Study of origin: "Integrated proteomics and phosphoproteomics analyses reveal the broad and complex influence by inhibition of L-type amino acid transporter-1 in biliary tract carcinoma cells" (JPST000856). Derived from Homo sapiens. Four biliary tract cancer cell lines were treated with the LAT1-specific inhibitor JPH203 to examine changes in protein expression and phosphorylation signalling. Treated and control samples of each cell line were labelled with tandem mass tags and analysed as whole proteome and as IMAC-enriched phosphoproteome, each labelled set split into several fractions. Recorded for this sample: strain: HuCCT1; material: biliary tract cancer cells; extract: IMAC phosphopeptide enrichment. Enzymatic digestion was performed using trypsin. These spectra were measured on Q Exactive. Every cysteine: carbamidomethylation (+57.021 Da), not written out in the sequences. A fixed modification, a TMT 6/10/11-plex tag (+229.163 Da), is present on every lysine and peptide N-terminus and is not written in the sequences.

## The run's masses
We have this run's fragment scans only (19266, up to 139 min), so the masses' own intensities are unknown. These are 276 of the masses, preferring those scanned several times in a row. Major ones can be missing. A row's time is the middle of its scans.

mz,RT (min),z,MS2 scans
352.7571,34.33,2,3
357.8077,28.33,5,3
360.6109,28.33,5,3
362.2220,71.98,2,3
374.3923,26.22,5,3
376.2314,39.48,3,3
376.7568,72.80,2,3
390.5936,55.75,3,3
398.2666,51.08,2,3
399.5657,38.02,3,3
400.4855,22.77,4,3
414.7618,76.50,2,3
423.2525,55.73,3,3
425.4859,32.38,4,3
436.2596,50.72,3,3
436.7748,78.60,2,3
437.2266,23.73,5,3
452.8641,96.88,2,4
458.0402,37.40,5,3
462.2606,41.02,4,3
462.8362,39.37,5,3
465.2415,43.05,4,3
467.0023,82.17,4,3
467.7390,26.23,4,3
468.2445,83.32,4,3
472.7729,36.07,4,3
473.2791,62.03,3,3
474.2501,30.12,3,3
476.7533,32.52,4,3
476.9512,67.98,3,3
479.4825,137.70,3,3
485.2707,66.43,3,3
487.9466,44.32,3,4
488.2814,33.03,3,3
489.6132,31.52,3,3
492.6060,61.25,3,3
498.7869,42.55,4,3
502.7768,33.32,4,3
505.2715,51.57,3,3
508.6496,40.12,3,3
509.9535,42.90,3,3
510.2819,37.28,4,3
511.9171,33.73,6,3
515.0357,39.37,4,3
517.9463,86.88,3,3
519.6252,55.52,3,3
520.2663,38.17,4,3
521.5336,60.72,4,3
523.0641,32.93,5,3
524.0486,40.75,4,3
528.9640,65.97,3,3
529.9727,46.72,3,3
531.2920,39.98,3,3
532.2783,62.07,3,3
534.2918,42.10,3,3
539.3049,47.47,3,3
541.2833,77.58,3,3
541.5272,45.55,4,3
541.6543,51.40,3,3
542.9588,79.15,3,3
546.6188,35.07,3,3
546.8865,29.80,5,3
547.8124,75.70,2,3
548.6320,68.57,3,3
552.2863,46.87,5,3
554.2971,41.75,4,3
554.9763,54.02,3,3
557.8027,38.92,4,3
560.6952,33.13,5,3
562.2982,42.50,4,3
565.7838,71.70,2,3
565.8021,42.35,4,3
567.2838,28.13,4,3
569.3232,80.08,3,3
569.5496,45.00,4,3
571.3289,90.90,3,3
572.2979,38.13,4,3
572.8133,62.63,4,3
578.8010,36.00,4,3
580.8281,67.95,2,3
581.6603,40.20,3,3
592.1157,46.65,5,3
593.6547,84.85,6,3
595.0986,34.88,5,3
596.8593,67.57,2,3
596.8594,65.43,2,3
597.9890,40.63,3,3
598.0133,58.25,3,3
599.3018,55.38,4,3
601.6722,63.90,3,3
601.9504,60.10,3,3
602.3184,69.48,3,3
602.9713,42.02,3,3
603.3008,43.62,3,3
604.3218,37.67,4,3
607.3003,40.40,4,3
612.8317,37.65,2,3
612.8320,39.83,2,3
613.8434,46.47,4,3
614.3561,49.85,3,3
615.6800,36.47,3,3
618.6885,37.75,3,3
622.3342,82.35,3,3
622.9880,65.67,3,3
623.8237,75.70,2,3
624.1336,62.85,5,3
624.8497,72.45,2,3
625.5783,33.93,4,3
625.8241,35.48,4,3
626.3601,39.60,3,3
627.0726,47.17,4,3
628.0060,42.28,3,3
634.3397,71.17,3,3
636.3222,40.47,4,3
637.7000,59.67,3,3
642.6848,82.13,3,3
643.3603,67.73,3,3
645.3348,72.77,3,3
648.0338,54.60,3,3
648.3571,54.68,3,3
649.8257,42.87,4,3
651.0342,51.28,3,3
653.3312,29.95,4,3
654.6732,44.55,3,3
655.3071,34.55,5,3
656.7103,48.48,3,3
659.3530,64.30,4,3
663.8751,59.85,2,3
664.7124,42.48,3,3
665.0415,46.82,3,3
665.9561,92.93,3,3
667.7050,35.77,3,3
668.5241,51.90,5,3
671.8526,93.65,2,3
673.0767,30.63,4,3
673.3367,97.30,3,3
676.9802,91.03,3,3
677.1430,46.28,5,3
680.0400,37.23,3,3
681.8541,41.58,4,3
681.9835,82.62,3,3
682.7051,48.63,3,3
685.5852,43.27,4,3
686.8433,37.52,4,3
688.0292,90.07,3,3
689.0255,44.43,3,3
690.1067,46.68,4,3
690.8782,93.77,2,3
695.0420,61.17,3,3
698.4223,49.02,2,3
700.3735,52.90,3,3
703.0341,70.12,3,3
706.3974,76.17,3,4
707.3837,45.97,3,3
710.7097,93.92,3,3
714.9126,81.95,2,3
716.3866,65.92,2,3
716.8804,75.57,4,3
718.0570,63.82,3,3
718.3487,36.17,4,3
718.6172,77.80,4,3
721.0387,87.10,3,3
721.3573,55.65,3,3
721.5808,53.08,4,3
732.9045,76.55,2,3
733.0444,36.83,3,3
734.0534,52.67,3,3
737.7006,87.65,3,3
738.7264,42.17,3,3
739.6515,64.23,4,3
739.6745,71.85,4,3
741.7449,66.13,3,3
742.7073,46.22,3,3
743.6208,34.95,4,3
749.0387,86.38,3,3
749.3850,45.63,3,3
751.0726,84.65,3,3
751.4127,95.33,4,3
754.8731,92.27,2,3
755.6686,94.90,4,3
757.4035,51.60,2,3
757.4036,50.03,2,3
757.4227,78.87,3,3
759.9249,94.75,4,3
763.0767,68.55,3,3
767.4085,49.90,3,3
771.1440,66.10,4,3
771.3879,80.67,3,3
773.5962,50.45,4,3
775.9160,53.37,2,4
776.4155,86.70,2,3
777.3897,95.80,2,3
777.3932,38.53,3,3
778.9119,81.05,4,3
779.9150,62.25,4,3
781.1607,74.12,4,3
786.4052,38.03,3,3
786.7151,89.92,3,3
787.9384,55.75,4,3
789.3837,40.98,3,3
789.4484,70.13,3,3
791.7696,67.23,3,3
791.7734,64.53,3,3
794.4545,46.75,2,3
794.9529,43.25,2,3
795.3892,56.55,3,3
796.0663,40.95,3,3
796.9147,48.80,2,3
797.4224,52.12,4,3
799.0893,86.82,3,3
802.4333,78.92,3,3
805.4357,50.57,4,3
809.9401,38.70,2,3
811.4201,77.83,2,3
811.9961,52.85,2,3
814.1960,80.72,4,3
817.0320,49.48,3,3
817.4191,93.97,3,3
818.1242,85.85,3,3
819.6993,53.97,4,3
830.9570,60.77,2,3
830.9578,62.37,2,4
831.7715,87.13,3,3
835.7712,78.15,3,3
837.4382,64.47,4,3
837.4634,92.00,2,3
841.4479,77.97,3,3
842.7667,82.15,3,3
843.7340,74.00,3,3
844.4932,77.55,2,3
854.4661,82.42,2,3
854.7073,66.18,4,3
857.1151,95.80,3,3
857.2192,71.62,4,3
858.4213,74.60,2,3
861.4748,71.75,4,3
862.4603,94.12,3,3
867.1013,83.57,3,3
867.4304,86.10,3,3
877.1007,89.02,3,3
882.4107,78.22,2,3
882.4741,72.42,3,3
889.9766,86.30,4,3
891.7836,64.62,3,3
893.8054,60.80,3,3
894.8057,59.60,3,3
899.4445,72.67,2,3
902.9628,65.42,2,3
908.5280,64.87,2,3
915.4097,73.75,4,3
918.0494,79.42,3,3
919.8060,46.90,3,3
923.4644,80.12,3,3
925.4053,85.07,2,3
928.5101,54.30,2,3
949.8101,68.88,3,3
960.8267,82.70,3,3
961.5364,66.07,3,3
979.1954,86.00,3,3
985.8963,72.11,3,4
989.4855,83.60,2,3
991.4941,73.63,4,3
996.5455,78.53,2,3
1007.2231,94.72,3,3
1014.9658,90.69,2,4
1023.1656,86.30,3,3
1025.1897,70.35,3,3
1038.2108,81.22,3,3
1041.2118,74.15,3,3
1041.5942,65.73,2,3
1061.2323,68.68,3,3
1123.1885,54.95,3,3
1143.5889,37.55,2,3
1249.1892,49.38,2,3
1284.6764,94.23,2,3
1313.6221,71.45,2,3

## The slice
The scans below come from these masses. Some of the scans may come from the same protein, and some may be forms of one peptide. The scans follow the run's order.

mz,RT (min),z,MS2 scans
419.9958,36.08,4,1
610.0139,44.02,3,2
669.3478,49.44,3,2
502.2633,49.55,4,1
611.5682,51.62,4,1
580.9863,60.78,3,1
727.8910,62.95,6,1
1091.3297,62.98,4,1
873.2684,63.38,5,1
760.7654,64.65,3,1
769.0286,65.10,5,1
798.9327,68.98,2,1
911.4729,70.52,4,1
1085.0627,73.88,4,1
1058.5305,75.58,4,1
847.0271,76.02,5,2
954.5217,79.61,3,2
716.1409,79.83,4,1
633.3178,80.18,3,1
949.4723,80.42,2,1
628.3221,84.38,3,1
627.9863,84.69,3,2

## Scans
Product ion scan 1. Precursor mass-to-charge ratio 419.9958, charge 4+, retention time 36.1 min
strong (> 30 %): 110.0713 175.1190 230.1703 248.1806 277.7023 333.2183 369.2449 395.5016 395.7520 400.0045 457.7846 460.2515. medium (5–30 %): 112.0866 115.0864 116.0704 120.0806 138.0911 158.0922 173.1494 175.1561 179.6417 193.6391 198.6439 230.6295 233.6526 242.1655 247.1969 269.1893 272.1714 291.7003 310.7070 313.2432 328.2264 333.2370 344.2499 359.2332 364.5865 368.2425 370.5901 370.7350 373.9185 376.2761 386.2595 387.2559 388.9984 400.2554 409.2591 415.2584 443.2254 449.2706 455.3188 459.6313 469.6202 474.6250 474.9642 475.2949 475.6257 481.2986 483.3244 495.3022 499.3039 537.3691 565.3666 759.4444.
Top hit: RPVT[+79.9663]PKPTSR
Certainty: confident
From: Mediator of DNA damage checkpoint protein 1 (MDC1, Q14676)
Fragment assignments: [(112.0866, "imm R-NH3"), (158.0922, "y1-NH3"), (175.1190, "y1"), (193.6391, "b1²⁺"), (230.1703, "intact tag"), (230.6295, "y4²⁺"), (233.6526, "b2-NH3²⁺"), (242.1655, "b2²⁺"), (291.7003, "b3²⁺"), (333.2183, "b4-H3PO4²⁺"), (395.5016, "p-H3PO4⁴⁺"), (395.7520, "p-H3PO4⁴⁺+i"), (400.2554, "y5-H2O²⁺"), (409.2591, "y5²⁺"), (443.2254, "y4-NH3"), (449.2706, "y6-NH3²⁺"), (457.7846, "y6²⁺"), (460.2515, "y4"), (483.3244, "b2"), (499.3039, "y7-H3PO4²⁺"), (565.3666, "b3-NH3")]

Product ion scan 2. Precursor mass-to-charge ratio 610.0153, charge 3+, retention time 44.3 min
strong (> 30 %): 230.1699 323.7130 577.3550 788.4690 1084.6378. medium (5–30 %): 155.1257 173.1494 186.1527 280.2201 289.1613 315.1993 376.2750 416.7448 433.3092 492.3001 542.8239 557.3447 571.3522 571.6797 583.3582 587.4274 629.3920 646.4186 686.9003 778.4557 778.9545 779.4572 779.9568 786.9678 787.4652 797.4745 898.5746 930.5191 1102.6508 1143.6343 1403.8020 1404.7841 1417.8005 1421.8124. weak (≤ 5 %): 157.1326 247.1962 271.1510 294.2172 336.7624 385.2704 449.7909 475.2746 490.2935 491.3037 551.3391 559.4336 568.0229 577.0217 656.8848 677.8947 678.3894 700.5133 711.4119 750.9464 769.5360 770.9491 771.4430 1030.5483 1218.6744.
Top hit: KLS[+79.9663]EADNRK
Certainty: confident
From: Translocon-associated protein subunit gamma (SSR3, Q9UNL2)
Fragment assignments: [(230.1699, "intact tag"), (271.1510, "int NR"), (294.2172, "b1²⁺"), (315.1993, "y3-NH3²⁺"), (323.7130, "y3²⁺"), (376.2750, "y1"), (385.2704, "b3-H3PO4²⁺"), (416.7448, "y5²⁺"), (449.7909, "b4-H3PO4²⁺"), (542.8239, "b6-H3PO4²⁺"), (559.4336, "a1"), (577.3550, "p-H3PO4³⁺"), (587.4274, "b1"), (629.3920, "y3-NH3"), (646.4186, "y3"), (677.8947, "b8-H3PO4²⁺"), (700.5133, "b2"), (769.5360, "b3-H3PO4"), (898.5746, "b4-H3PO4"), (1030.5483, "y7-H3PO4"), (1084.6378, "b6-H3PO4"), (1143.6343, "y8-H3PO4")]

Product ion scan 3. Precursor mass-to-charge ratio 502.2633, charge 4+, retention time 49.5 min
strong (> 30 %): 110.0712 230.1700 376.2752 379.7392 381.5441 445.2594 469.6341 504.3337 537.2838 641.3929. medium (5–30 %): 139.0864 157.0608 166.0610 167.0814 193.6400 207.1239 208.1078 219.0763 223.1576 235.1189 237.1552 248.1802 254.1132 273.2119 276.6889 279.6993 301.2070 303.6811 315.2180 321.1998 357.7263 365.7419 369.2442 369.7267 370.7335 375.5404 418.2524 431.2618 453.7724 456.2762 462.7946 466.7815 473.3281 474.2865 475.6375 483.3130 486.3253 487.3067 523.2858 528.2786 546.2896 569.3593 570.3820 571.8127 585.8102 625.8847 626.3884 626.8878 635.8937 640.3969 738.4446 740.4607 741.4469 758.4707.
Top hit: RSLATMDS[+79.9663]PPHQK
Certainty: confident
From: Mediator of DNA damage checkpoint protein 1 (MDC1, Q14676)
Fragment assignments: [(110.0712, "imm H"), (193.6400, "b1²⁺"), (207.1239, "int PH-CO"), (230.1700, "intact tag"), (235.1189, "int PH"), (237.1552, "b2²⁺"), (321.1998, "y3²⁺"), (369.7267, "y4²⁺"), (370.7335, "b5-H2O²⁺"), (376.2752, "y1"), (379.7392, "b5²⁺"), (418.2524, "y5²⁺"), (445.2594, "b6²⁺"), (456.2762, "b2-NH3"), (486.3253, "y2-H2O"), (487.3067, "y2-NH3"), (504.3337, "y2"), (537.2838, "b8-H3PO4²⁺"), (569.3593, "b3-NH3"), (585.8102, "b9-H3PO4²⁺"), (640.3969, "b4-NH3"), (641.3929, "y3"), (738.4446, "y4"), (740.4607, "b5-H2O"), (741.4469, "b5-NH3"), (758.4707, "b5")]

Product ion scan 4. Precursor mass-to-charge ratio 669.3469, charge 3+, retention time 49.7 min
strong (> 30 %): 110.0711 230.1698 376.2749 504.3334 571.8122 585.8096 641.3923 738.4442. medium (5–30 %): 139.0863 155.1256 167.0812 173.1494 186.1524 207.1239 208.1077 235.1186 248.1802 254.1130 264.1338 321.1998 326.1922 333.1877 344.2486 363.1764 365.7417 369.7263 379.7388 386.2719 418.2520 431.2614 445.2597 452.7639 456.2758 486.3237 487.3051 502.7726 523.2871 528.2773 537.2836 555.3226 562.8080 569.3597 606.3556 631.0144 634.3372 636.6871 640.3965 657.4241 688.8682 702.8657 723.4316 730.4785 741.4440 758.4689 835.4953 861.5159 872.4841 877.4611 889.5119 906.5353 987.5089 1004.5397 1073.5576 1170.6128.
The same neutral mass as scan 3, at another charge and at about the same time. The peaks in common include that scan's b6²⁺, y1, y2, y3, y3²⁺, y4, y4²⁺ and y5²⁺.
Top hit: RSLATMDS[+79.9663]PPHQK
Certainty: confident
From: Mediator of DNA damage checkpoint protein 1 (MDC1, Q14676)
Fragment assignments: [(110.0711, "imm H"), (207.1239, "int PH-CO"), (230.1698, "intact tag"), (235.1186, "int PH"), (321.1998, "y3²⁺"), (363.1764, "int PHQ"), (369.7263, "y4²⁺"), (376.2749, "y1"), (379.7388, "b5²⁺"), (386.2719, "b1"), (418.2520, "y5²⁺"), (445.2597, "b6²⁺"), (452.7639, "y6-H3PO4²⁺"), (456.2758, "b2-NH3"), (486.3237, "y2-H2O"), (487.3051, "y2-NH3"), (502.7726, "b7²⁺"), (504.3334, "y2"), (537.2836, "b8-H3PO4²⁺"), (569.3597, "b3-NH3"), (585.8096, "b9-H3PO4²⁺"), (634.3372, "b10-H3PO4²⁺"), (636.6871, "p-H3PO4³⁺"), (640.3965, "b4-NH3"), (641.3923, "y3"), (657.4241, "b4"), (702.8657, "b11-H3PO4²⁺"), (730.4785, "a5"), (738.4442, "y4"), (741.4440, "b5-NH3"), (758.4689, "b5"), (835.4953, "y5"), (861.5159, "a6"), (872.4841, "b6-NH3"), (889.5119, "b6"), (987.5089, "b7-NH3"), (1004.5397, "b7"), (1073.5576, "b8-H3PO4"), (1170.6128, "b9-H3PO4")]

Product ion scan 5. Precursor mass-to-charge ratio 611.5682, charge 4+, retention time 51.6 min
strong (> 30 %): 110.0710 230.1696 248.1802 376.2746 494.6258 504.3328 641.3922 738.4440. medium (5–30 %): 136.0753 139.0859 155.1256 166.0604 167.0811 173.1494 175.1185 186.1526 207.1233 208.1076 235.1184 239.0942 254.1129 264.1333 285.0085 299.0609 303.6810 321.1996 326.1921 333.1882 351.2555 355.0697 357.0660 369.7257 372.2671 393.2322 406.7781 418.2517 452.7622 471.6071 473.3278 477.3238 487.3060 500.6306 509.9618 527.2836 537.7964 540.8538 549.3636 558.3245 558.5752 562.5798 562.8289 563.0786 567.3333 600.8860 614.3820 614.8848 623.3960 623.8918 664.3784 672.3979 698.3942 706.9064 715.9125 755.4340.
Against scan 3, the neutral mass is about 437.22 Da heavier. Shared peaks include scan 3's y1, y2, y3, y3²⁺, y4, y4²⁺ and y5²⁺.
Top hit: KRS[+79.9663]LATMDS[+79.9663]PPHQK
Certainty: fairly confident
From: Mediator of DNA damage checkpoint protein 1 (MDC1, Q14676)
Fragment assignments: [(110.0710, "imm H"), (207.1233, "int PH-CO"), (230.1696, "intact tag"), (235.1184, "int PH"), (321.1996, "y3²⁺"), (369.7257, "y4²⁺"), (372.2671, "b2²⁺"), (376.2746, "y1"), (406.7781, "b3-H3PO4²⁺"), (418.2517, "y5²⁺"), (452.7622, "y6-H3PO4²⁺"), (487.3060, "y2-NH3"), (504.3328, "y2"), (549.3636, "b6-H3PO4²⁺"), (614.8848, "b7-H3PO4²⁺"), (641.3922, "y3"), (672.3979, "b8-H3PO4²⁺"), (738.4440, "y4")]

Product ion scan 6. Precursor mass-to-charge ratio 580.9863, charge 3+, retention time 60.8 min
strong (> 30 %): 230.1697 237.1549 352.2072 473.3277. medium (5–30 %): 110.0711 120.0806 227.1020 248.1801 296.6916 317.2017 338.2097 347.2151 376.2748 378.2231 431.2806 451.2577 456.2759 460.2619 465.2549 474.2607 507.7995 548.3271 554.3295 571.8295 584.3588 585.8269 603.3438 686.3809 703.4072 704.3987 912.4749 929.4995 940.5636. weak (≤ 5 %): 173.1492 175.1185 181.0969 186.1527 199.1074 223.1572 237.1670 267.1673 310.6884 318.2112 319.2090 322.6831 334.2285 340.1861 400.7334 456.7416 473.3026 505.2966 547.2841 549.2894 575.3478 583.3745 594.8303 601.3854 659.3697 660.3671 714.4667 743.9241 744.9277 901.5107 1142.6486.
Top hit: SRFT[+79.9663]PELQPK
Certainty: confident
From: Mediator of DNA damage checkpoint protein 1 (MDC1, Q14676)
Fragment assignments: [(120.0806, "imm F"), (199.1074, "int PE-CO"), (227.1020, "int PE"), (230.1697, "intact tag"), (237.1549, "b2²⁺"), (237.1670, "y2²⁺"), (310.6884, "b3²⁺"), (317.2017, "b1"), (340.1861, "int PEL"), (352.2072, "b4-H3PO4²⁺"), (376.2748, "y1"), (400.7334, "b5-H3PO4²⁺"), (456.2759, "b2-NH3"), (465.2549, "b6-H3PO4²⁺"), (473.3026, "b2"), (473.3277, "y2"), (548.3271, "p-H3PO4³⁺"), (583.3745, "y3-H2O"), (584.3588, "y3-NH3"), (585.8269, "b8-H3PO4²⁺"), (601.3854, "y3"), (603.3438, "b3-NH3"), (703.4072, "b4-H3PO4"), (714.4667, "y4"), (929.4995, "b6-H3PO4"), (940.5636, "y6")]

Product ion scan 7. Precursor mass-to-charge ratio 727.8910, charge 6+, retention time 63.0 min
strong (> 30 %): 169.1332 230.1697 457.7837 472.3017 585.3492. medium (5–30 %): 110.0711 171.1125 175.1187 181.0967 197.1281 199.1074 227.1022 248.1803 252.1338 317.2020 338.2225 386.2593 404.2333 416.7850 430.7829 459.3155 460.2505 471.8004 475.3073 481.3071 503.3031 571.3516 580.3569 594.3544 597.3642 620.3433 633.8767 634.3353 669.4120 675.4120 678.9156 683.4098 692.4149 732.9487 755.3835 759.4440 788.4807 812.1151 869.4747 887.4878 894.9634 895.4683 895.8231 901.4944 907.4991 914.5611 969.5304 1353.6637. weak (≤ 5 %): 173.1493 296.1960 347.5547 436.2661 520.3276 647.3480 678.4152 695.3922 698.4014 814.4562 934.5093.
Compared with scan 1, this peptide measures about 2685.35 Da heavier. The peaks in common include scan 1's y1, y4 and y6²⁺.
Top hit: SSVKT[+79.9663]PEPVVPTAPELRPSTSTDRPVT[+79.9663]PKPTSR
Certainty: fairly confident
From: Mediator of DNA damage checkpoint protein 1 (MDC1, Q14676)
Fragment assignments: [(169.1332, "int PV-CO"), (171.1125, "int PT-CO"), (175.1187, "y1"), (181.0967, "int PT-H2O"), (197.1281, "int PV"), (199.1074, "int PT"), (227.1022, "int PE"), (230.1697, "intact tag"), (296.1960, "int PVV"), (317.2020, "b1"), (404.2333, "b2"), (430.7829, "b4²⁺"), (457.7837, "y6²⁺"), (460.2505, "y4"), (472.3017, "b5-H3PO4²⁺"), (475.3073, "a3"), (503.3031, "b3"), (585.3492, "b7-H3PO4²⁺"), (597.3642, "y9-H3PO4²⁺"), (633.8767, "b8-H3PO4²⁺"), (634.3353, "b7²⁺"), (675.4120, "y10-H3PO4²⁺"), (683.4098, "b9-H3PO4²⁺"), (732.9487, "b10-H3PO4²⁺"), (907.4991, "b13-H2O²⁺"), (914.5611, "y6"), (969.5304, "y16-H3PO4²⁺")]

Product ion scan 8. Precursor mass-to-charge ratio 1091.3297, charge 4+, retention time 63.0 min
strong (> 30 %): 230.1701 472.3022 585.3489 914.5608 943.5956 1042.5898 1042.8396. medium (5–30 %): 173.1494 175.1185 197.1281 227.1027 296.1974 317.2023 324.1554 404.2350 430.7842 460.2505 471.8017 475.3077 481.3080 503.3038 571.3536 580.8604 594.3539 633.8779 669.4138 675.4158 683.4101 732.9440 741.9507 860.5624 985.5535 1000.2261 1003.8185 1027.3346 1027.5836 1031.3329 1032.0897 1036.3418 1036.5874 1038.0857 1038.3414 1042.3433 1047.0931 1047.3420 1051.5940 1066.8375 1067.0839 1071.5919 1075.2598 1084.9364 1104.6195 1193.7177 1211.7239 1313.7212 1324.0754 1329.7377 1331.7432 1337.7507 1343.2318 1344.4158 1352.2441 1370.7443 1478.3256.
The same neutral mass as scan 7, at another charge and at about the same time. Shared peaks include scan 7's b1, b2, b3, b4²⁺, y1, y4 and y6.
Top hit: SSVKT[+79.9663]PEPVVPTAPELRPSTSTDRPVT[+79.9663]PKPTSR
Certainty: leaning
From: Mediator of DNA damage checkpoint protein 1 (MDC1, Q14676), if the peptide is right
Fragment assignments: [(175.1185, "y1"), (230.1701, "intact tag"), (296.1974, "int PVV"), (317.2023, "b1"), (324.1554, "int PEP"), (404.2350, "b2"), (430.7842, "b4²⁺"), (460.2505, "y4"), (472.3022, "b5-H3PO4²⁺"), (475.3077, "a3"), (503.3038, "b3"), (585.3489, "b7-H3PO4²⁺"), (633.8779, "b8-H3PO4²⁺"), (675.4158, "y10-H3PO4²⁺"), (683.4101, "b9-H3PO4²⁺"), (732.9440, "b10-H3PO4²⁺"), (860.5624, "b4"), (914.5608, "y6"), (943.5956, "b5-H3PO4"), (1066.8375, "p-H3PO4⁴⁺"), (1067.0839, "p-H3PO4⁴⁺+i"), (1193.7177, "y9-H3PO4")]

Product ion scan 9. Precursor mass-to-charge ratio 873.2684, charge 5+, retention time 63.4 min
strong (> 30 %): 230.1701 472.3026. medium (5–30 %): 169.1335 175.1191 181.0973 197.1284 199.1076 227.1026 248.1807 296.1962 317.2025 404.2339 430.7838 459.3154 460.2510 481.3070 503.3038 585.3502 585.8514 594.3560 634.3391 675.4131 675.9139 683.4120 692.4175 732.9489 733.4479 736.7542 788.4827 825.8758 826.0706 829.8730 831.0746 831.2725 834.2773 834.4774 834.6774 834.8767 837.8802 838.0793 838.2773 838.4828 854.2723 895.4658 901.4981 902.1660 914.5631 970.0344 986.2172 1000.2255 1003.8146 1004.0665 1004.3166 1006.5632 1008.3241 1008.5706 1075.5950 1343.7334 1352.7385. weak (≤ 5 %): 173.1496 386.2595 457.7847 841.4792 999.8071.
The same neutral mass as scan 7, at another charge and at about the same time. Recurring here: scan 7's b2, b3, b4²⁺, b7²⁺, y1, y4, y6 and y6²⁺.
Top hit: SSVKT[+79.9663]PEPVVPTAPELRPSTSTDRPVT[+79.9663]PKPTSR
Certainty: leaning
From: Mediator of DNA damage checkpoint protein 1 (MDC1, Q14676), if the peptide is right
Fragment assignments: [(175.1191, "y1"), (230.1701, "intact tag"), (296.1962, "int PVV"), (317.2025, "b1"), (404.2339, "b2"), (430.7838, "b4²⁺"), (457.7847, "y6²⁺"), (460.2510, "y4"), (472.3026, "b5-H3PO4²⁺"), (503.3038, "b3"), (585.3502, "b7-H3PO4²⁺"), (585.8514, "b7-H3PO4²⁺+i"), (634.3391, "b7²⁺"), (675.4131, "y10-H3PO4²⁺"), (675.9139, "y10-H3PO4²⁺+i"), (683.4120, "b9-H3PO4²⁺"), (732.9489, "b10-H3PO4²⁺"), (733.4479, "b10-H3PO4²⁺+i"), (914.5631, "y6")]

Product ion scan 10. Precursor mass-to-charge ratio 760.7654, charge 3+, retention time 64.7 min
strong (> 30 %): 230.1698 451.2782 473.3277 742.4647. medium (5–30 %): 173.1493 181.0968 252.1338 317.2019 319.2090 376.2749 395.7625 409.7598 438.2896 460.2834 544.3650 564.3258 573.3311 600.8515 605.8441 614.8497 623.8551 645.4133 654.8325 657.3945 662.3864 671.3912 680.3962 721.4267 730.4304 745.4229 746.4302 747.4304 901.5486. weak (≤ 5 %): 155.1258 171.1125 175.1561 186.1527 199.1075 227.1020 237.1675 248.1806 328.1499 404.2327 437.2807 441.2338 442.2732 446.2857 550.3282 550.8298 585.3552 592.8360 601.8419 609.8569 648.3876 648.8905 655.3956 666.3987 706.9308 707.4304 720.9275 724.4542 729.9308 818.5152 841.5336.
Top hit: SSGKT[+79.9663]PETLVPTAPK
Certainty: fairly confident
Alternatives: SSGKTPET[+79.9663]LVPTAPK (doubtful)
From: Mediator of DNA damage checkpoint protein 1 (MDC1, Q14676)
Fragment assignments for the first candidate: [(171.1125, "int PT-CO"), (181.0968, "int PT-H2O"), (199.1075, "int PT"), (227.1020, "int PE"), (230.1698, "intact tag"), (237.1675, "y2²⁺"), (317.2019, "b1"), (328.1499, "int PET"), (376.2749, "y1"), (404.2327, "b2"), (409.7598, "b4²⁺"), (441.2338, "int PETL"), (451.2782, "b5-H3PO4²⁺"), (473.3277, "y2"), (544.3650, "y3"), (564.3258, "b7-H3PO4²⁺"), (614.8497, "b8-H3PO4²⁺"), (645.4133, "y4"), (654.8325, "b8-H2O²⁺"), (671.3912, "b9-H3PO4²⁺"), (720.9275, "b10-H3PO4²⁺"), (721.4267, "b10-H3PO4²⁺+i"), (724.4542, "y5-H2O"), (742.4647, "y5"), (818.5152, "b4"), (841.5336, "y6"), (901.5486, "b5-H3PO4")]

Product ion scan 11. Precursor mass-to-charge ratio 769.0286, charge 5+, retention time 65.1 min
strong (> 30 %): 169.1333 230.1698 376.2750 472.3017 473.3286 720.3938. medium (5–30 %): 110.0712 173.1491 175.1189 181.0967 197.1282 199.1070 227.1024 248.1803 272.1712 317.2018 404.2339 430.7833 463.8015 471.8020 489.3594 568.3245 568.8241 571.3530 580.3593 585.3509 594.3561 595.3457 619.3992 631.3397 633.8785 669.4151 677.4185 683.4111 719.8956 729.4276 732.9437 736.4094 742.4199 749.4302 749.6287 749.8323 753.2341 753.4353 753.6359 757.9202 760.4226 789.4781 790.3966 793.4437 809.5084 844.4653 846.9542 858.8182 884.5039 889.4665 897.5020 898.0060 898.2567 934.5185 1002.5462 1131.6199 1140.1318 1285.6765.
Relative to scan 7, this peptide measures about 521.20 Da lighter. Shared peaks include scan 7's b1, b2 and b4²⁺.
Top hit: SSVKT[+79.9663]PEPVVPTAPELRPSTSTDRPVTPK
Certainty: fairly confident
From: Mediator of DNA damage checkpoint protein 1 (MDC1, Q14676)
Fragment assignments: [(230.1698, "intact tag"), (317.2018, "b1"), (376.2750, "y1"), (404.2339, "b2"), (430.7833, "b4²⁺"), (463.8015, "y6²⁺"), (472.3017, "b5-H3PO4²⁺"), (473.3286, "y2"), (585.3509, "b7-H3PO4²⁺"), (595.3457, "y14³⁺"), (633.8785, "b8-H3PO4²⁺"), (683.4111, "b9-H3PO4²⁺"), (732.9437, "b10-H3PO4²⁺"), (749.4302, "p-H3PO4⁵⁺"), (749.6287, "p-H3PO4⁵⁺+i"), (749.8323, "p-H3PO4⁵⁺+2i"), (757.9202, "y12²⁺"), (760.4226, "y19³⁺"), (793.4437, "y20³⁺"), (858.8182, "y22³⁺"), (1131.6199, "y19-NH3²⁺"), (1140.1318, "y19²⁺")]

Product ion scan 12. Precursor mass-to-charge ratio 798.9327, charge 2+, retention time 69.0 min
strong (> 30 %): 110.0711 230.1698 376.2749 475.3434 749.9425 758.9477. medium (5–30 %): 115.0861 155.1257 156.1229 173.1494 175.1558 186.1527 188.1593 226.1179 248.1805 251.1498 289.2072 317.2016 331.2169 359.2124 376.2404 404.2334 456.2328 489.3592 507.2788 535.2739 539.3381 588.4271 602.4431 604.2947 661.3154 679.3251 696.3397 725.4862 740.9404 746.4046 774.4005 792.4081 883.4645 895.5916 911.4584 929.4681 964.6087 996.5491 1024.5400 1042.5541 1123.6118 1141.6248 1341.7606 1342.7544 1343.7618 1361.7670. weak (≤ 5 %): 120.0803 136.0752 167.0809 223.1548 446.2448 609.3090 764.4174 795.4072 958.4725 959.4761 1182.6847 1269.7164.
Top hit: SSMS[+79.9663]GLHLVK
Certainty: confident
From: Acetyl-CoA carboxylase 1 (ACACA, Q13085)
Fragment assignments: [(110.0711, "imm H"), (223.1548, "int LH-CO"), (230.1698, "intact tag"), (251.1498, "int LH"), (289.2072, "a1"), (317.2016, "b1"), (376.2404, "a2"), (376.2749, "y1"), (404.2334, "b2"), (456.2328, "b7-H3PO4²⁺"), (475.3434, "y2"), (507.2788, "a3"), (535.2739, "b3"), (588.4271, "y3"), (604.2947, "b4-H3PO4"), (661.3154, "b5-H3PO4"), (725.4862, "y4"), (749.9425, "p-H3PO4²⁺"), (774.4005, "b6-H3PO4"), (895.5916, "y6"), (911.4584, "b7-H3PO4"), (964.6087, "y7-H3PO4"), (1024.5400, "b8-H3PO4"), (1123.6118, "b9-H3PO4"), (1182.6847, "y9-H3PO4")]

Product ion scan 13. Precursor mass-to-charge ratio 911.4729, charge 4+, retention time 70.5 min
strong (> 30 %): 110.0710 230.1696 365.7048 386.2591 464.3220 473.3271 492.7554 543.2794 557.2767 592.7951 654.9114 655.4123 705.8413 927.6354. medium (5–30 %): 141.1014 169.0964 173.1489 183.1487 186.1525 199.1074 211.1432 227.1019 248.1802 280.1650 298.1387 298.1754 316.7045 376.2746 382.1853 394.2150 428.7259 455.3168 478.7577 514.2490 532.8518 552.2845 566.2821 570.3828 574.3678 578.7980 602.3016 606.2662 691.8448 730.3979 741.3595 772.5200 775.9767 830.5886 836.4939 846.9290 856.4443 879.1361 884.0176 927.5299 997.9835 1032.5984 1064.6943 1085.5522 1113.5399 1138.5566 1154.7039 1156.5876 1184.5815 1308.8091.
Top hit: TRQDGS[+79.9663]QEAPEAPLSSELEPFHPKPK
Certainty: confident
From: Mediator of DNA damage checkpoint protein 1 (MDC1, Q14676)
Fragment assignments: [(110.0710, "imm H"), (141.1014, "int AP-CO"), (169.0964, "int AP"), (183.1487, "int PL-CO"), (199.1074, "int PE-CO"), (211.1432, "int PL"), (227.1019, "int PE"), (230.1696, "intact tag"), (280.1650, "int PLS-H2O"), (298.1387, "int EAP"), (298.1754, "int PLS"), (365.7048, "b4²⁺"), (376.2746, "y1"), (382.1853, "int PFH"), (394.2150, "b5²⁺"), (428.7259, "b6-H3PO4²⁺"), (455.3168, "y2-H2O"), (464.3220, "y4²⁺"), (473.3271, "y2"), (492.7554, "b7-H3PO4²⁺"), (514.2490, "int PLSSE"), (532.8518, "y5²⁺"), (557.2767, "b8-H3PO4²⁺"), (592.7951, "b9-H3PO4²⁺"), (606.2662, "b8²⁺"), (654.9114, "y7²⁺"), (655.4123, "y7²⁺+i"), (705.8413, "b11-H3PO4²⁺"), (730.3979, "b4"), (741.3595, "b12-H3PO4²⁺"), (775.9767, "y9²⁺"), (830.5886, "y3"), (836.4939, "int PFHPK"), (856.4443, "b6-H3PO4"), (884.0176, "y11²⁺"), (927.5299, "y12²⁺"), (927.6354, "y4"), (997.9835, "b17-H3PO4²⁺"), (1032.5984, "y14²⁺"), (1064.6943, "y5"), (1113.5399, "b8-H3PO4"), (1184.5815, "b9-H3PO4"), (1308.8091, "y7")]

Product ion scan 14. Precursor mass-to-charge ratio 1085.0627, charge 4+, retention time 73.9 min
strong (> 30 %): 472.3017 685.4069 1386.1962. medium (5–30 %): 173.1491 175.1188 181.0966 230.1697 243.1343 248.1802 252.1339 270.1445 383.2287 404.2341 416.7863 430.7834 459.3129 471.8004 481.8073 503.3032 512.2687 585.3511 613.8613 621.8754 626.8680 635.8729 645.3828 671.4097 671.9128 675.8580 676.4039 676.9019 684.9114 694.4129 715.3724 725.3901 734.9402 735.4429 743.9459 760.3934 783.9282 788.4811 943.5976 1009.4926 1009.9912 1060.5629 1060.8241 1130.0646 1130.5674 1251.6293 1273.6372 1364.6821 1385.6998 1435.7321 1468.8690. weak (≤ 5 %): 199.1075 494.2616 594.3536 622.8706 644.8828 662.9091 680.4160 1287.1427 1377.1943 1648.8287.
Top hit: SSVKT[+79.9663]PETVVPTALELQPSTSTDRPVTSEPTSQATR with an M+1 precursor
Certainty: fairly confident
From: Mediator of DNA damage checkpoint protein 1 (MDC1, Q14676)
Fragment assignments: [(175.1188, "y1"), (181.0966, "int PT-H2O"), (199.1075, "int PT"), (230.1697, "intact tag"), (243.1343, "int LE"), (252.1339, "int PTA-H2O"), (270.1445, "int PTA"), (383.2287, "int PTAL"), (404.2341, "b2"), (430.7834, "b4²⁺"), (472.3017, "b5-H3PO4²⁺"), (503.3032, "b3"), (512.2687, "int PTALE"), (585.3511, "b7-H3PO4²⁺"), (635.8729, "b8-H3PO4²⁺"), (675.8580, "b8-H2O²⁺"), (685.4069, "b9-H3PO4²⁺"), (715.3724, "y13²⁺"), (725.3901, "b9-H2O²⁺"), (734.9402, "b10-H3PO4²⁺"), (735.4429, "b10-H3PO4²⁺+i"), (760.3934, "y7"), (783.9282, "b10²⁺"), (943.5976, "b5-H3PO4"), (1009.4926, "y19²⁺"), (1009.9912, "y19²⁺+i"), (1130.0646, "y21²⁺"), (1130.5674, "y21²⁺+i"), (1273.6372, "y12"), (1377.1943, "y26-NH3²⁺"), (1385.6998, "y26²⁺"), (1386.1962, "y26²⁺+i"), (1468.8690, "b10-H3PO4")]

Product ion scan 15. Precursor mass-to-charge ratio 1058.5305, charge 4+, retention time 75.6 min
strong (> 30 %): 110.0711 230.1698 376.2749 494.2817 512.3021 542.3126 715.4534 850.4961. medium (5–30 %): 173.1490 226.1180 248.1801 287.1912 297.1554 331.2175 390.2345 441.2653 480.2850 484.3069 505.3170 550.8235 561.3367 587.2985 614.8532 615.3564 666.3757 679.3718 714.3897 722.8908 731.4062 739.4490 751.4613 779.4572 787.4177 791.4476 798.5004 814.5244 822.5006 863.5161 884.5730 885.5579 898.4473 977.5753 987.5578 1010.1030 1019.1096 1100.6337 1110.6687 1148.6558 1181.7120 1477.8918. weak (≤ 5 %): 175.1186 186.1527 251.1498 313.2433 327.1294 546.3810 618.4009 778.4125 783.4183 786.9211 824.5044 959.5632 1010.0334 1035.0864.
Top hit: GPGAPGLAHLQESQAGS[+79.9663]DT[+79.9663]DVEEGKAPQAVPLEK
Certainty: fairly confident
From: Mediator of DNA damage checkpoint protein 1 (MDC1, Q14676)
Fragment assignments: [(110.0711, "imm H"), (226.1180, "int PQ"), (230.1698, "intact tag"), (251.1498, "int HL"), (287.1912, "b1"), (297.1554, "int APQ"), (376.2749, "y1"), (441.2653, "b3"), (484.3069, "a4"), (494.2817, "b9²⁺"), (505.3170, "y2"), (512.3021, "b4"), (550.8235, "b10²⁺"), (614.8532, "b11²⁺"), (615.3564, "b11²⁺+i"), (618.4009, "y3"), (666.3757, "b6"), (679.3718, "b12²⁺"), (715.4534, "y4"), (722.8908, "b13²⁺"), (751.4613, "a7"), (778.4125, "b14-NH3²⁺"), (779.4572, "b7"), (786.9211, "b14²⁺"), (787.4177, "b14²⁺+i"), (798.5004, "y11²⁺"), (814.5244, "y5"), (822.5006, "a8"), (850.4961, "b8"), (885.5579, "y6"), (959.5632, "a9"), (987.5578, "b9"), (1100.6337, "b10"), (1110.6687, "y8"), (1181.7120, "y9")]

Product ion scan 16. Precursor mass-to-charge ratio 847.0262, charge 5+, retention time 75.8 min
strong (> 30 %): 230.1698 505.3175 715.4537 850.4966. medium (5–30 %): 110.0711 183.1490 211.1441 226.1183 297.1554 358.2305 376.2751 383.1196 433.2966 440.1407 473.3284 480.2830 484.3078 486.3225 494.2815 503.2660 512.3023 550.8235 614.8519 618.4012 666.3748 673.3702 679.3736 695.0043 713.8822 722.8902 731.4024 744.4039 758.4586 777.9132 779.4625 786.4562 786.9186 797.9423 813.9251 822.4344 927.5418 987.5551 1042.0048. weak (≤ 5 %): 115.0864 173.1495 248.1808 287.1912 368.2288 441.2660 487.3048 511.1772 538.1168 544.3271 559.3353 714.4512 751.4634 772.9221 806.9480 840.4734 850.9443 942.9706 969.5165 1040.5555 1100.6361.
Same neutral mass as scan 15, in a different charge state and at about the same time. Shared peaks include scan 15's b11²⁺, b12²⁺, b13²⁺, b14²⁺, y1, y2, y3 and y4.
Top hit: GPGAPGLAHLQESQAGS[+79.9663]DT[+79.9663]DVEEGKAPQAVPLEK
Certainty: fairly confident
From: Mediator of DNA damage checkpoint protein 1 (MDC1, Q14676)
Fragment assignments: [(110.0711, "imm H"), (183.1490, "int PL-CO"), (211.1441, "int PL"), (226.1183, "int PQ"), (230.1698, "intact tag"), (287.1912, "b1"), (297.1554, "int APQ"), (358.2305, "y4²⁺"), (376.2751, "y1"), (441.2660, "b3"), (484.3078, "a4"), (486.3225, "int GKA"), (487.3048, "y2-H2O"), (494.2815, "b9²⁺"), (505.3175, "y2"), (512.3023, "b4"), (544.3271, "int EGK"), (550.8235, "b10²⁺"), (614.8519, "b11²⁺"), (618.4012, "y3"), (666.3748, "b6"), (673.3702, "int EEGK"), (679.3736, "b12²⁺"), (713.8822, "b13-H2O²⁺"), (715.4537, "y4"), (722.8902, "b13²⁺"), (751.4634, "a7"), (777.9132, "b14-H2O²⁺"), (779.4625, "b7"), (786.9186, "b14²⁺"), (813.9251, "b15-NH3²⁺"), (822.4344, "b15²⁺"), (850.4966, "b8"), (850.9443, "b16²⁺"), (927.5418, "y13²⁺"), (942.9706, "b18-H3PO4²⁺"), (987.5551, "b9"), (1100.6361, "b10")]

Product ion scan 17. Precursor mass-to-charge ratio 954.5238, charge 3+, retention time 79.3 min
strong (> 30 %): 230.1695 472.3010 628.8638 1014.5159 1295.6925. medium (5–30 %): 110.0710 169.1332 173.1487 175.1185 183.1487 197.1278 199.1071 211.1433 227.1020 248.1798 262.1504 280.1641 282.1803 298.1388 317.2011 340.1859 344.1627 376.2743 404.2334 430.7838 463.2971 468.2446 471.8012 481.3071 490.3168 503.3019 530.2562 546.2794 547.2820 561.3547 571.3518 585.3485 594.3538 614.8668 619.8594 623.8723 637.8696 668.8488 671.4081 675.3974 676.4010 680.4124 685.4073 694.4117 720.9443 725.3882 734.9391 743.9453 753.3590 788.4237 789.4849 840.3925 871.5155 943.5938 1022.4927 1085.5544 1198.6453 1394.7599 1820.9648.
Top hit: SSVKT[+79.9663]PESIVPIAPELQPSTSR
Certainty: fairly confident
From: Mediator of DNA damage checkpoint protein 1 (MDC1, Q14676)
Fragment assignments: [(169.1332, "int VP-CO"), (175.1185, "y1"), (183.1487, "int PI-CO"), (197.1278, "int VP"), (199.1071, "int PE-CO"), (211.1433, "int PI"), (227.1020, "int PE"), (230.1695, "intact tag"), (262.1504, "y2"), (282.1803, "int PIA"), (298.1388, "int APE"), (317.2011, "b1"), (340.1859, "int PEL"), (404.2334, "b2"), (430.7838, "b4²⁺"), (468.2446, "int PELQ"), (472.3010, "b5-H3PO4²⁺"), (503.3019, "b3"), (530.2562, "y5-NH3"), (547.2820, "y5"), (585.3485, "b7-H3PO4²⁺"), (628.8638, "b8-H3PO4²⁺"), (668.8488, "b8-H2O²⁺"), (685.4073, "b9-H3PO4²⁺"), (725.3882, "b9-H2O²⁺"), (734.9391, "b10-H3PO4²⁺"), (788.4237, "y7"), (943.5938, "b5-H3PO4"), (1014.5159, "y9"), (1085.5544, "y10"), (1198.6453, "y11"), (1295.6925, "y12"), (1394.7599, "y13"), (1820.9648, "y17")]

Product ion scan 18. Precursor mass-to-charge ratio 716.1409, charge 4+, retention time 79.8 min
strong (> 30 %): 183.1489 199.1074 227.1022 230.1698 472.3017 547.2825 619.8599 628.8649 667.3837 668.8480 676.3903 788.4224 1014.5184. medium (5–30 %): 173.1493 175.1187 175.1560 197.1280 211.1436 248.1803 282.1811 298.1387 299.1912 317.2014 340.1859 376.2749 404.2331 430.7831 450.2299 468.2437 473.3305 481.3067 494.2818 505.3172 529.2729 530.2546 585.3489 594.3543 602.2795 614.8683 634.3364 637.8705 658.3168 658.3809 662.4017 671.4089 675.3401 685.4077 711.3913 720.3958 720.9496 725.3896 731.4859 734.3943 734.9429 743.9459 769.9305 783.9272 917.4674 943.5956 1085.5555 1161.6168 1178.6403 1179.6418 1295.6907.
The same neutral mass as scan 17, at another charge and at about the same time. The peaks in common include scan 17's b2, b4²⁺, y1, y5, y7, y9, y10 and y12.
Top hit: SSVKT[+79.9663]PESIVPIAPELQPSTSR
Certainty: confident
From: Mediator of DNA damage checkpoint protein 1 (MDC1, Q14676)
Fragment assignments: [(175.1187, "y1"), (183.1489, "int PI-CO"), (197.1280, "int VP"), (199.1074, "int PE-CO"), (211.1436, "int PI"), (227.1022, "int PE"), (230.1698, "intact tag"), (282.1811, "int PIA"), (298.1387, "int APE"), (317.2014, "b1"), (340.1859, "int PEL"), (404.2331, "b2"), (430.7831, "b4²⁺"), (450.2299, "y4"), (468.2437, "int PELQ"), (472.3017, "b5-H3PO4²⁺"), (529.2729, "y5-H2O"), (530.2546, "y5-NH3"), (547.2825, "y5"), (585.3489, "b7-H3PO4²⁺"), (628.8649, "b8-H3PO4²⁺"), (634.3364, "b7²⁺"), (658.3168, "y6-NH3"), (668.8480, "b8-H2O²⁺"), (675.3401, "y6"), (685.4077, "b9-H3PO4²⁺"), (725.3896, "b9-H2O²⁺"), (734.3943, "b9²⁺"), (734.9429, "b10-H3PO4²⁺"), (783.9272, "b10²⁺"), (788.4224, "y7"), (917.4674, "y8"), (943.5956, "b5-H3PO4"), (1014.5184, "y9"), (1085.5555, "y10"), (1295.6907, "y12")]

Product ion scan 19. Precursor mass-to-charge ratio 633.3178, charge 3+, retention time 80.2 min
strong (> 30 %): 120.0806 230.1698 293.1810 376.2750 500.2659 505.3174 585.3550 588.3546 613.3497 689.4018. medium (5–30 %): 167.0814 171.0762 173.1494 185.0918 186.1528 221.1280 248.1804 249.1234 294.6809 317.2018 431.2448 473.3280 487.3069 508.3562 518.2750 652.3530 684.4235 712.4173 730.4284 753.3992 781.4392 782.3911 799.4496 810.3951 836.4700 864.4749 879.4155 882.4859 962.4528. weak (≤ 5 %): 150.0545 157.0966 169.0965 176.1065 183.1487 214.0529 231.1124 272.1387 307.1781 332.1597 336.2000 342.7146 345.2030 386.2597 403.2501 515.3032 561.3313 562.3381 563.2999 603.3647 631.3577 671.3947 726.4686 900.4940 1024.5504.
Top hit: SNS[+79.9663]LVSTFTM[+15.9949]EK
Certainty: fairly confident
Alternatives: SNSLVS[+79.9663]TFTM[+15.9949]EK (doubtful)
From: Pleckstrin homology domain-containing family A member 1 (PLEKHA1, Q9HB21)
Fragment assignments for the first candidate: [(120.0806, "imm F"), (221.1280, "int TF-CO"), (230.1698, "intact tag"), (231.1124, "int TF-H2O"), (249.1234, "int TF"), (317.2018, "b1"), (376.2750, "y1"), (403.2501, "a2"), (431.2448, "b2"), (487.3069, "y2-H2O"), (500.2659, "b3-H3PO4"), (505.3174, "y2"), (588.3546, "y3-CH4SO"), (613.3497, "b4-H3PO4"), (652.3530, "y3"), (689.4018, "y4-CH4SO"), (712.4173, "b5-H3PO4"), (753.3992, "y4"), (799.4496, "b6-H3PO4"), (810.3951, "b5"), (836.4700, "y5-CH4SO"), (879.4155, "b6-H2O"), (900.4940, "b7-H3PO4"), (1024.5504, "y7-CH4SO")]

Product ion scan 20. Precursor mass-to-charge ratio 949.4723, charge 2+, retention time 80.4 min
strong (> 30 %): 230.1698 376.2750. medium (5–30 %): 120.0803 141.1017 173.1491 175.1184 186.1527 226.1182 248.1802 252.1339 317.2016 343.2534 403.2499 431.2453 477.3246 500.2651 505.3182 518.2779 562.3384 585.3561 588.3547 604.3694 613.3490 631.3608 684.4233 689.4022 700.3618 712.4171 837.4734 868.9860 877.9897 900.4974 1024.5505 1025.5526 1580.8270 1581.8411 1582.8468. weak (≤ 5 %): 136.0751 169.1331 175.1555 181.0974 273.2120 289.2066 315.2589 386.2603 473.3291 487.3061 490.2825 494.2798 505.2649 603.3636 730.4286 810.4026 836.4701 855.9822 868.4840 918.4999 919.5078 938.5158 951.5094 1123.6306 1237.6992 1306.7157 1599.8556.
Same neutral mass as scan 19, in a different charge state and at about the same time. A modification may sit on another residue here, which would move the fragments between the two sites. Recurring here: scan 19's b1, b2, y1 and y2.
Top hit: SNSLVSTFT[+79.9663]M[+15.9949]EK
Certainty: tentative
Alternatives: SNSLVS[+79.9663]TFTM[+15.9949]EK (doubtful); SNSLVST[+79.9663]FTM[+15.9949]EK (doubtful)
From: Pleckstrin homology domain-containing family A member 1 (PLEKHA1, Q9HB21)
Fragment assignments for the first candidate: [(120.0803, "imm F"), (230.1698, "intact tag"), (289.2066, "a1"), (317.2016, "b1"), (376.2750, "y1"), (403.2499, "a2"), (431.2453, "b2"), (487.3061, "y2-H2O"), (490.2825, "a3"), (500.2651, "b3-H2O"), (505.3182, "y2"), (518.2779, "b3"), (588.3547, "y3-CH4SO"), (603.3636, "a4"), (613.3490, "b4-H2O"), (631.3608, "b4"), (712.4171, "b5-H2O"), (730.4286, "b5"), (918.4999, "b7"), (919.5078, "b7+i")]

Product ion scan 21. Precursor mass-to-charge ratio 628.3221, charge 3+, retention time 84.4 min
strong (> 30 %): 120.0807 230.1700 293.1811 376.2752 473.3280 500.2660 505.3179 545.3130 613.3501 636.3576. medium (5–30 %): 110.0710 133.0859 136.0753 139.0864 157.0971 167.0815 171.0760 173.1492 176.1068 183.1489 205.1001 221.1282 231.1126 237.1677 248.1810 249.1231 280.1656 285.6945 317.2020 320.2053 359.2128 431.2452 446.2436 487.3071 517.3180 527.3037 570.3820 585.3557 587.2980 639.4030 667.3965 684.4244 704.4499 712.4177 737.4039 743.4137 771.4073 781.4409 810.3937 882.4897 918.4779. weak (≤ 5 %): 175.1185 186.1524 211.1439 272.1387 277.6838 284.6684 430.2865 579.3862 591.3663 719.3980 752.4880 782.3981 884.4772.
Top hit: SNS[+79.9663]LVSTFTMEK with an M+1 precursor
Certainty: fairly confident
From: Pleckstrin homology domain-containing family A member 1 (PLEKHA1, Q9HB21)
Fragment assignments: [(120.0807, "imm F"), (221.1282, "int TF-CO"), (230.1700, "intact tag"), (231.1126, "int TF-H2O"), (249.1231, "int TF"), (317.2020, "b1"), (376.2752, "y1"), (431.2452, "b2"), (487.3071, "y2-H2O"), (500.2660, "b3-H3PO4"), (505.3179, "y2"), (613.3501, "b4-H3PO4"), (636.3576, "y3"), (712.4177, "b5-H3PO4"), (719.3980, "y4-H2O"), (737.4039, "y4"), (782.3981, "a5"), (810.3937, "b5"), (884.4772, "y5")]

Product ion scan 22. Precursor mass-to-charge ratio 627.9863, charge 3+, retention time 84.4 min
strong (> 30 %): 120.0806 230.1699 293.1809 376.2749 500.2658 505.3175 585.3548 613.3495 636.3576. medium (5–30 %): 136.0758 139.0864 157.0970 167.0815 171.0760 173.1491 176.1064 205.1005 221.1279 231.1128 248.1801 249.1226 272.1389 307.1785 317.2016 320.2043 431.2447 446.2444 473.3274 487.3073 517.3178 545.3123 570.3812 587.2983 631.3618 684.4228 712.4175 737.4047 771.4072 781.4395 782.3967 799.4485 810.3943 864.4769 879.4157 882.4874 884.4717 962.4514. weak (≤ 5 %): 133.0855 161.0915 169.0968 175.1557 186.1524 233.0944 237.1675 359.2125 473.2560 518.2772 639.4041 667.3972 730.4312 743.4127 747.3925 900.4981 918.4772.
Relative to scan 19, this peptide measures about 15.99 Da lighter. Shared peaks include scan 19's b1, b2, b5, y1 and y2. Moved by the same mass: scan 19's y3 to 636.3576, y4 to 737.4047.
Top hit: SNS[+79.9663]LVSTFTMEK
Certainty: fairly confident
From: Pleckstrin homology domain-containing family A member 1 (PLEKHA1, Q9HB21)
Fragment assignments: [(120.0806, "imm F"), (205.1005, "int TM-CO"), (221.1279, "int TF-CO"), (230.1699, "intact tag"), (231.1128, "int TF-H2O"), (233.0944, "int TM"), (249.1226, "int TF"), (317.2016, "b1"), (376.2749, "y1"), (431.2447, "b2"), (487.3073, "y2-H2O"), (500.2658, "b3-H3PO4"), (505.3175, "y2"), (613.3495, "b4-H3PO4"), (636.3576, "y3"), (712.4175, "b5-H3PO4"), (737.4047, "y4"), (782.3967, "a5"), (799.4485, "b6-H3PO4"), (810.3943, "b5"), (879.4157, "b6-H2O"), (884.4717, "y5"), (900.4981, "b7-H3PO4")]

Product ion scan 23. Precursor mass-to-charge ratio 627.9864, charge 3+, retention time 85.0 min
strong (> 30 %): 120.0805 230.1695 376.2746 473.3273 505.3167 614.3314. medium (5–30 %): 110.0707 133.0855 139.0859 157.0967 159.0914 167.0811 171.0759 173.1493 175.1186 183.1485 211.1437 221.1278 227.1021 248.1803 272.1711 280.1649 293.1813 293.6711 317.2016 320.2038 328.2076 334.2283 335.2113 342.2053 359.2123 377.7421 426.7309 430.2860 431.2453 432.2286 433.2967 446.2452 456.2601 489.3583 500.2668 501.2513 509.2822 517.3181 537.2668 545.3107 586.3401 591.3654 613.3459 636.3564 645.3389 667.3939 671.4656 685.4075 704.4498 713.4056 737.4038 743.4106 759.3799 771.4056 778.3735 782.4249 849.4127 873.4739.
Same precursor as scan 22. Shared peaks include scan 22's b1, b2, y1, y2, y3 and y4.
Top hit: SNS[+79.9663]LVSTFTMEK
Certainty: tentative
Alternatives: SNSLVS[+79.9663]TFTMEK (doubtful); SNSLVST[+79.9663]FTMEK (doubtful)
From: Pleckstrin homology domain-containing family A member 1 (PLEKHA1, Q9HB21)
Fragment assignments for the first candidate: [(120.0805, "imm F"), (230.1695, "intact tag"), (317.2016, "b1"), (376.2746, "y1"), (431.2453, "b2"), (500.2668, "b3-H3PO4"), (505.3167, "y2"), (613.3459, "b4-H3PO4"), (636.3564, "y3"), (737.4038, "y4")]

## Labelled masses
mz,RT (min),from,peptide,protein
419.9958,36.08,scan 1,RPVT[+79.9663]PKPTSR,MDC1
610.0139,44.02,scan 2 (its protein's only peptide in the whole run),KLS[+79.9663]EADNRK,SSR3 (rests on one peptide)
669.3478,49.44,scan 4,RSLATMDS[+79.9663]PPHQK,MDC1
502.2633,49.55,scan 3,RSLATMDS[+79.9663]PPHQK,MDC1
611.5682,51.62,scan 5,KRS[+79.9663]LATMDS[+79.9663]PPHQK,MDC1
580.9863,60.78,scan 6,SRFT[+79.9663]PELQPK,MDC1
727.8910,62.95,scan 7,SSVKT[+79.9663]PEPVVPTAPELRPSTSTDRPVT[+79.9663]PKPTSR,MDC1
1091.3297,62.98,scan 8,SSVKT[+79.9663]PEPVVPTAPELRPSTSTDRPVT[+79.9663]PKPTSR (uncertain),"MDC1, if the peptide is right"
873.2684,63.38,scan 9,SSVKT[+79.9663]PEPVVPTAPELRPSTSTDRPVT[+79.9663]PKPTSR (uncertain),"MDC1, if the peptide is right"
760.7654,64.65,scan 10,SSGKT[+79.9663]PETLVPTAPK (site uncertain),MDC1
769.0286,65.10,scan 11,SSVKT[+79.9663]PEPVVPTAPELRPSTSTDRPVTPK,MDC1
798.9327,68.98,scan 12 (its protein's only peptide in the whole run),SSMS[+79.9663]GLHLVK,ACACA (rests on one peptide)
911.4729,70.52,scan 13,TRQDGS[+79.9663]QEAPEAPLSSELEPFHPKPK,MDC1
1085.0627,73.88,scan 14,SSVKT[+79.9663]PETVVPTALELQPSTSTDRPVTSEPTSQATR with an M+1 precursor,MDC1
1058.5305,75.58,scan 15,GPGAPGLAHLQESQAGS[+79.9663]DT[+79.9663]DVEEGKAPQAVPLEK,MDC1
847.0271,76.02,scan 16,GPGAPGLAHLQESQAGS[+79.9663]DT[+79.9663]DVEEGKAPQAVPLEK,MDC1
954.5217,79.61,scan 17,SSVKT[+79.9663]PESIVPIAPELQPSTSR,MDC1
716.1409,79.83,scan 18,SSVKT[+79.9663]PESIVPIAPELQPSTSR,MDC1
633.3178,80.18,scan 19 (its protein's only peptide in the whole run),SNS[+79.9663]LVSTFTM[+15.9949]EK (site uncertain),PLEKHA1 (rests on one peptide)
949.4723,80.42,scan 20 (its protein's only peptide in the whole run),SNSLVSTFT[+79.9663]M[+15.9949]EK (site uncertain),PLEKHA1 (rests on one peptide)
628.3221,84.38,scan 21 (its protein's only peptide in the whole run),SNS[+79.9663]LVSTFTMEK with an M+1 precursor,PLEKHA1 (rests on one peptide)
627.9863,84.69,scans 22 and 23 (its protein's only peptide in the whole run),SNS[+79.9663]LVSTFTMEK,PLEKHA1 (rests on one peptide)

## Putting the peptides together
- Scans 1, 3, 4, 5, 6, 7, 10, 11, 13, 14, 15, 16, 17 and 18: 11 peptides of Mediator of DNA damage checkpoint protein 1 (MDC1, Q14676). These scans cover residues 360-393, 1081-1106, 1194-1229, 1276-1308, 1399-1413, 1563-1584, 1797-1806 and 1812-1825 of its 2089 residues. Scans 8 and 9 may belong here too.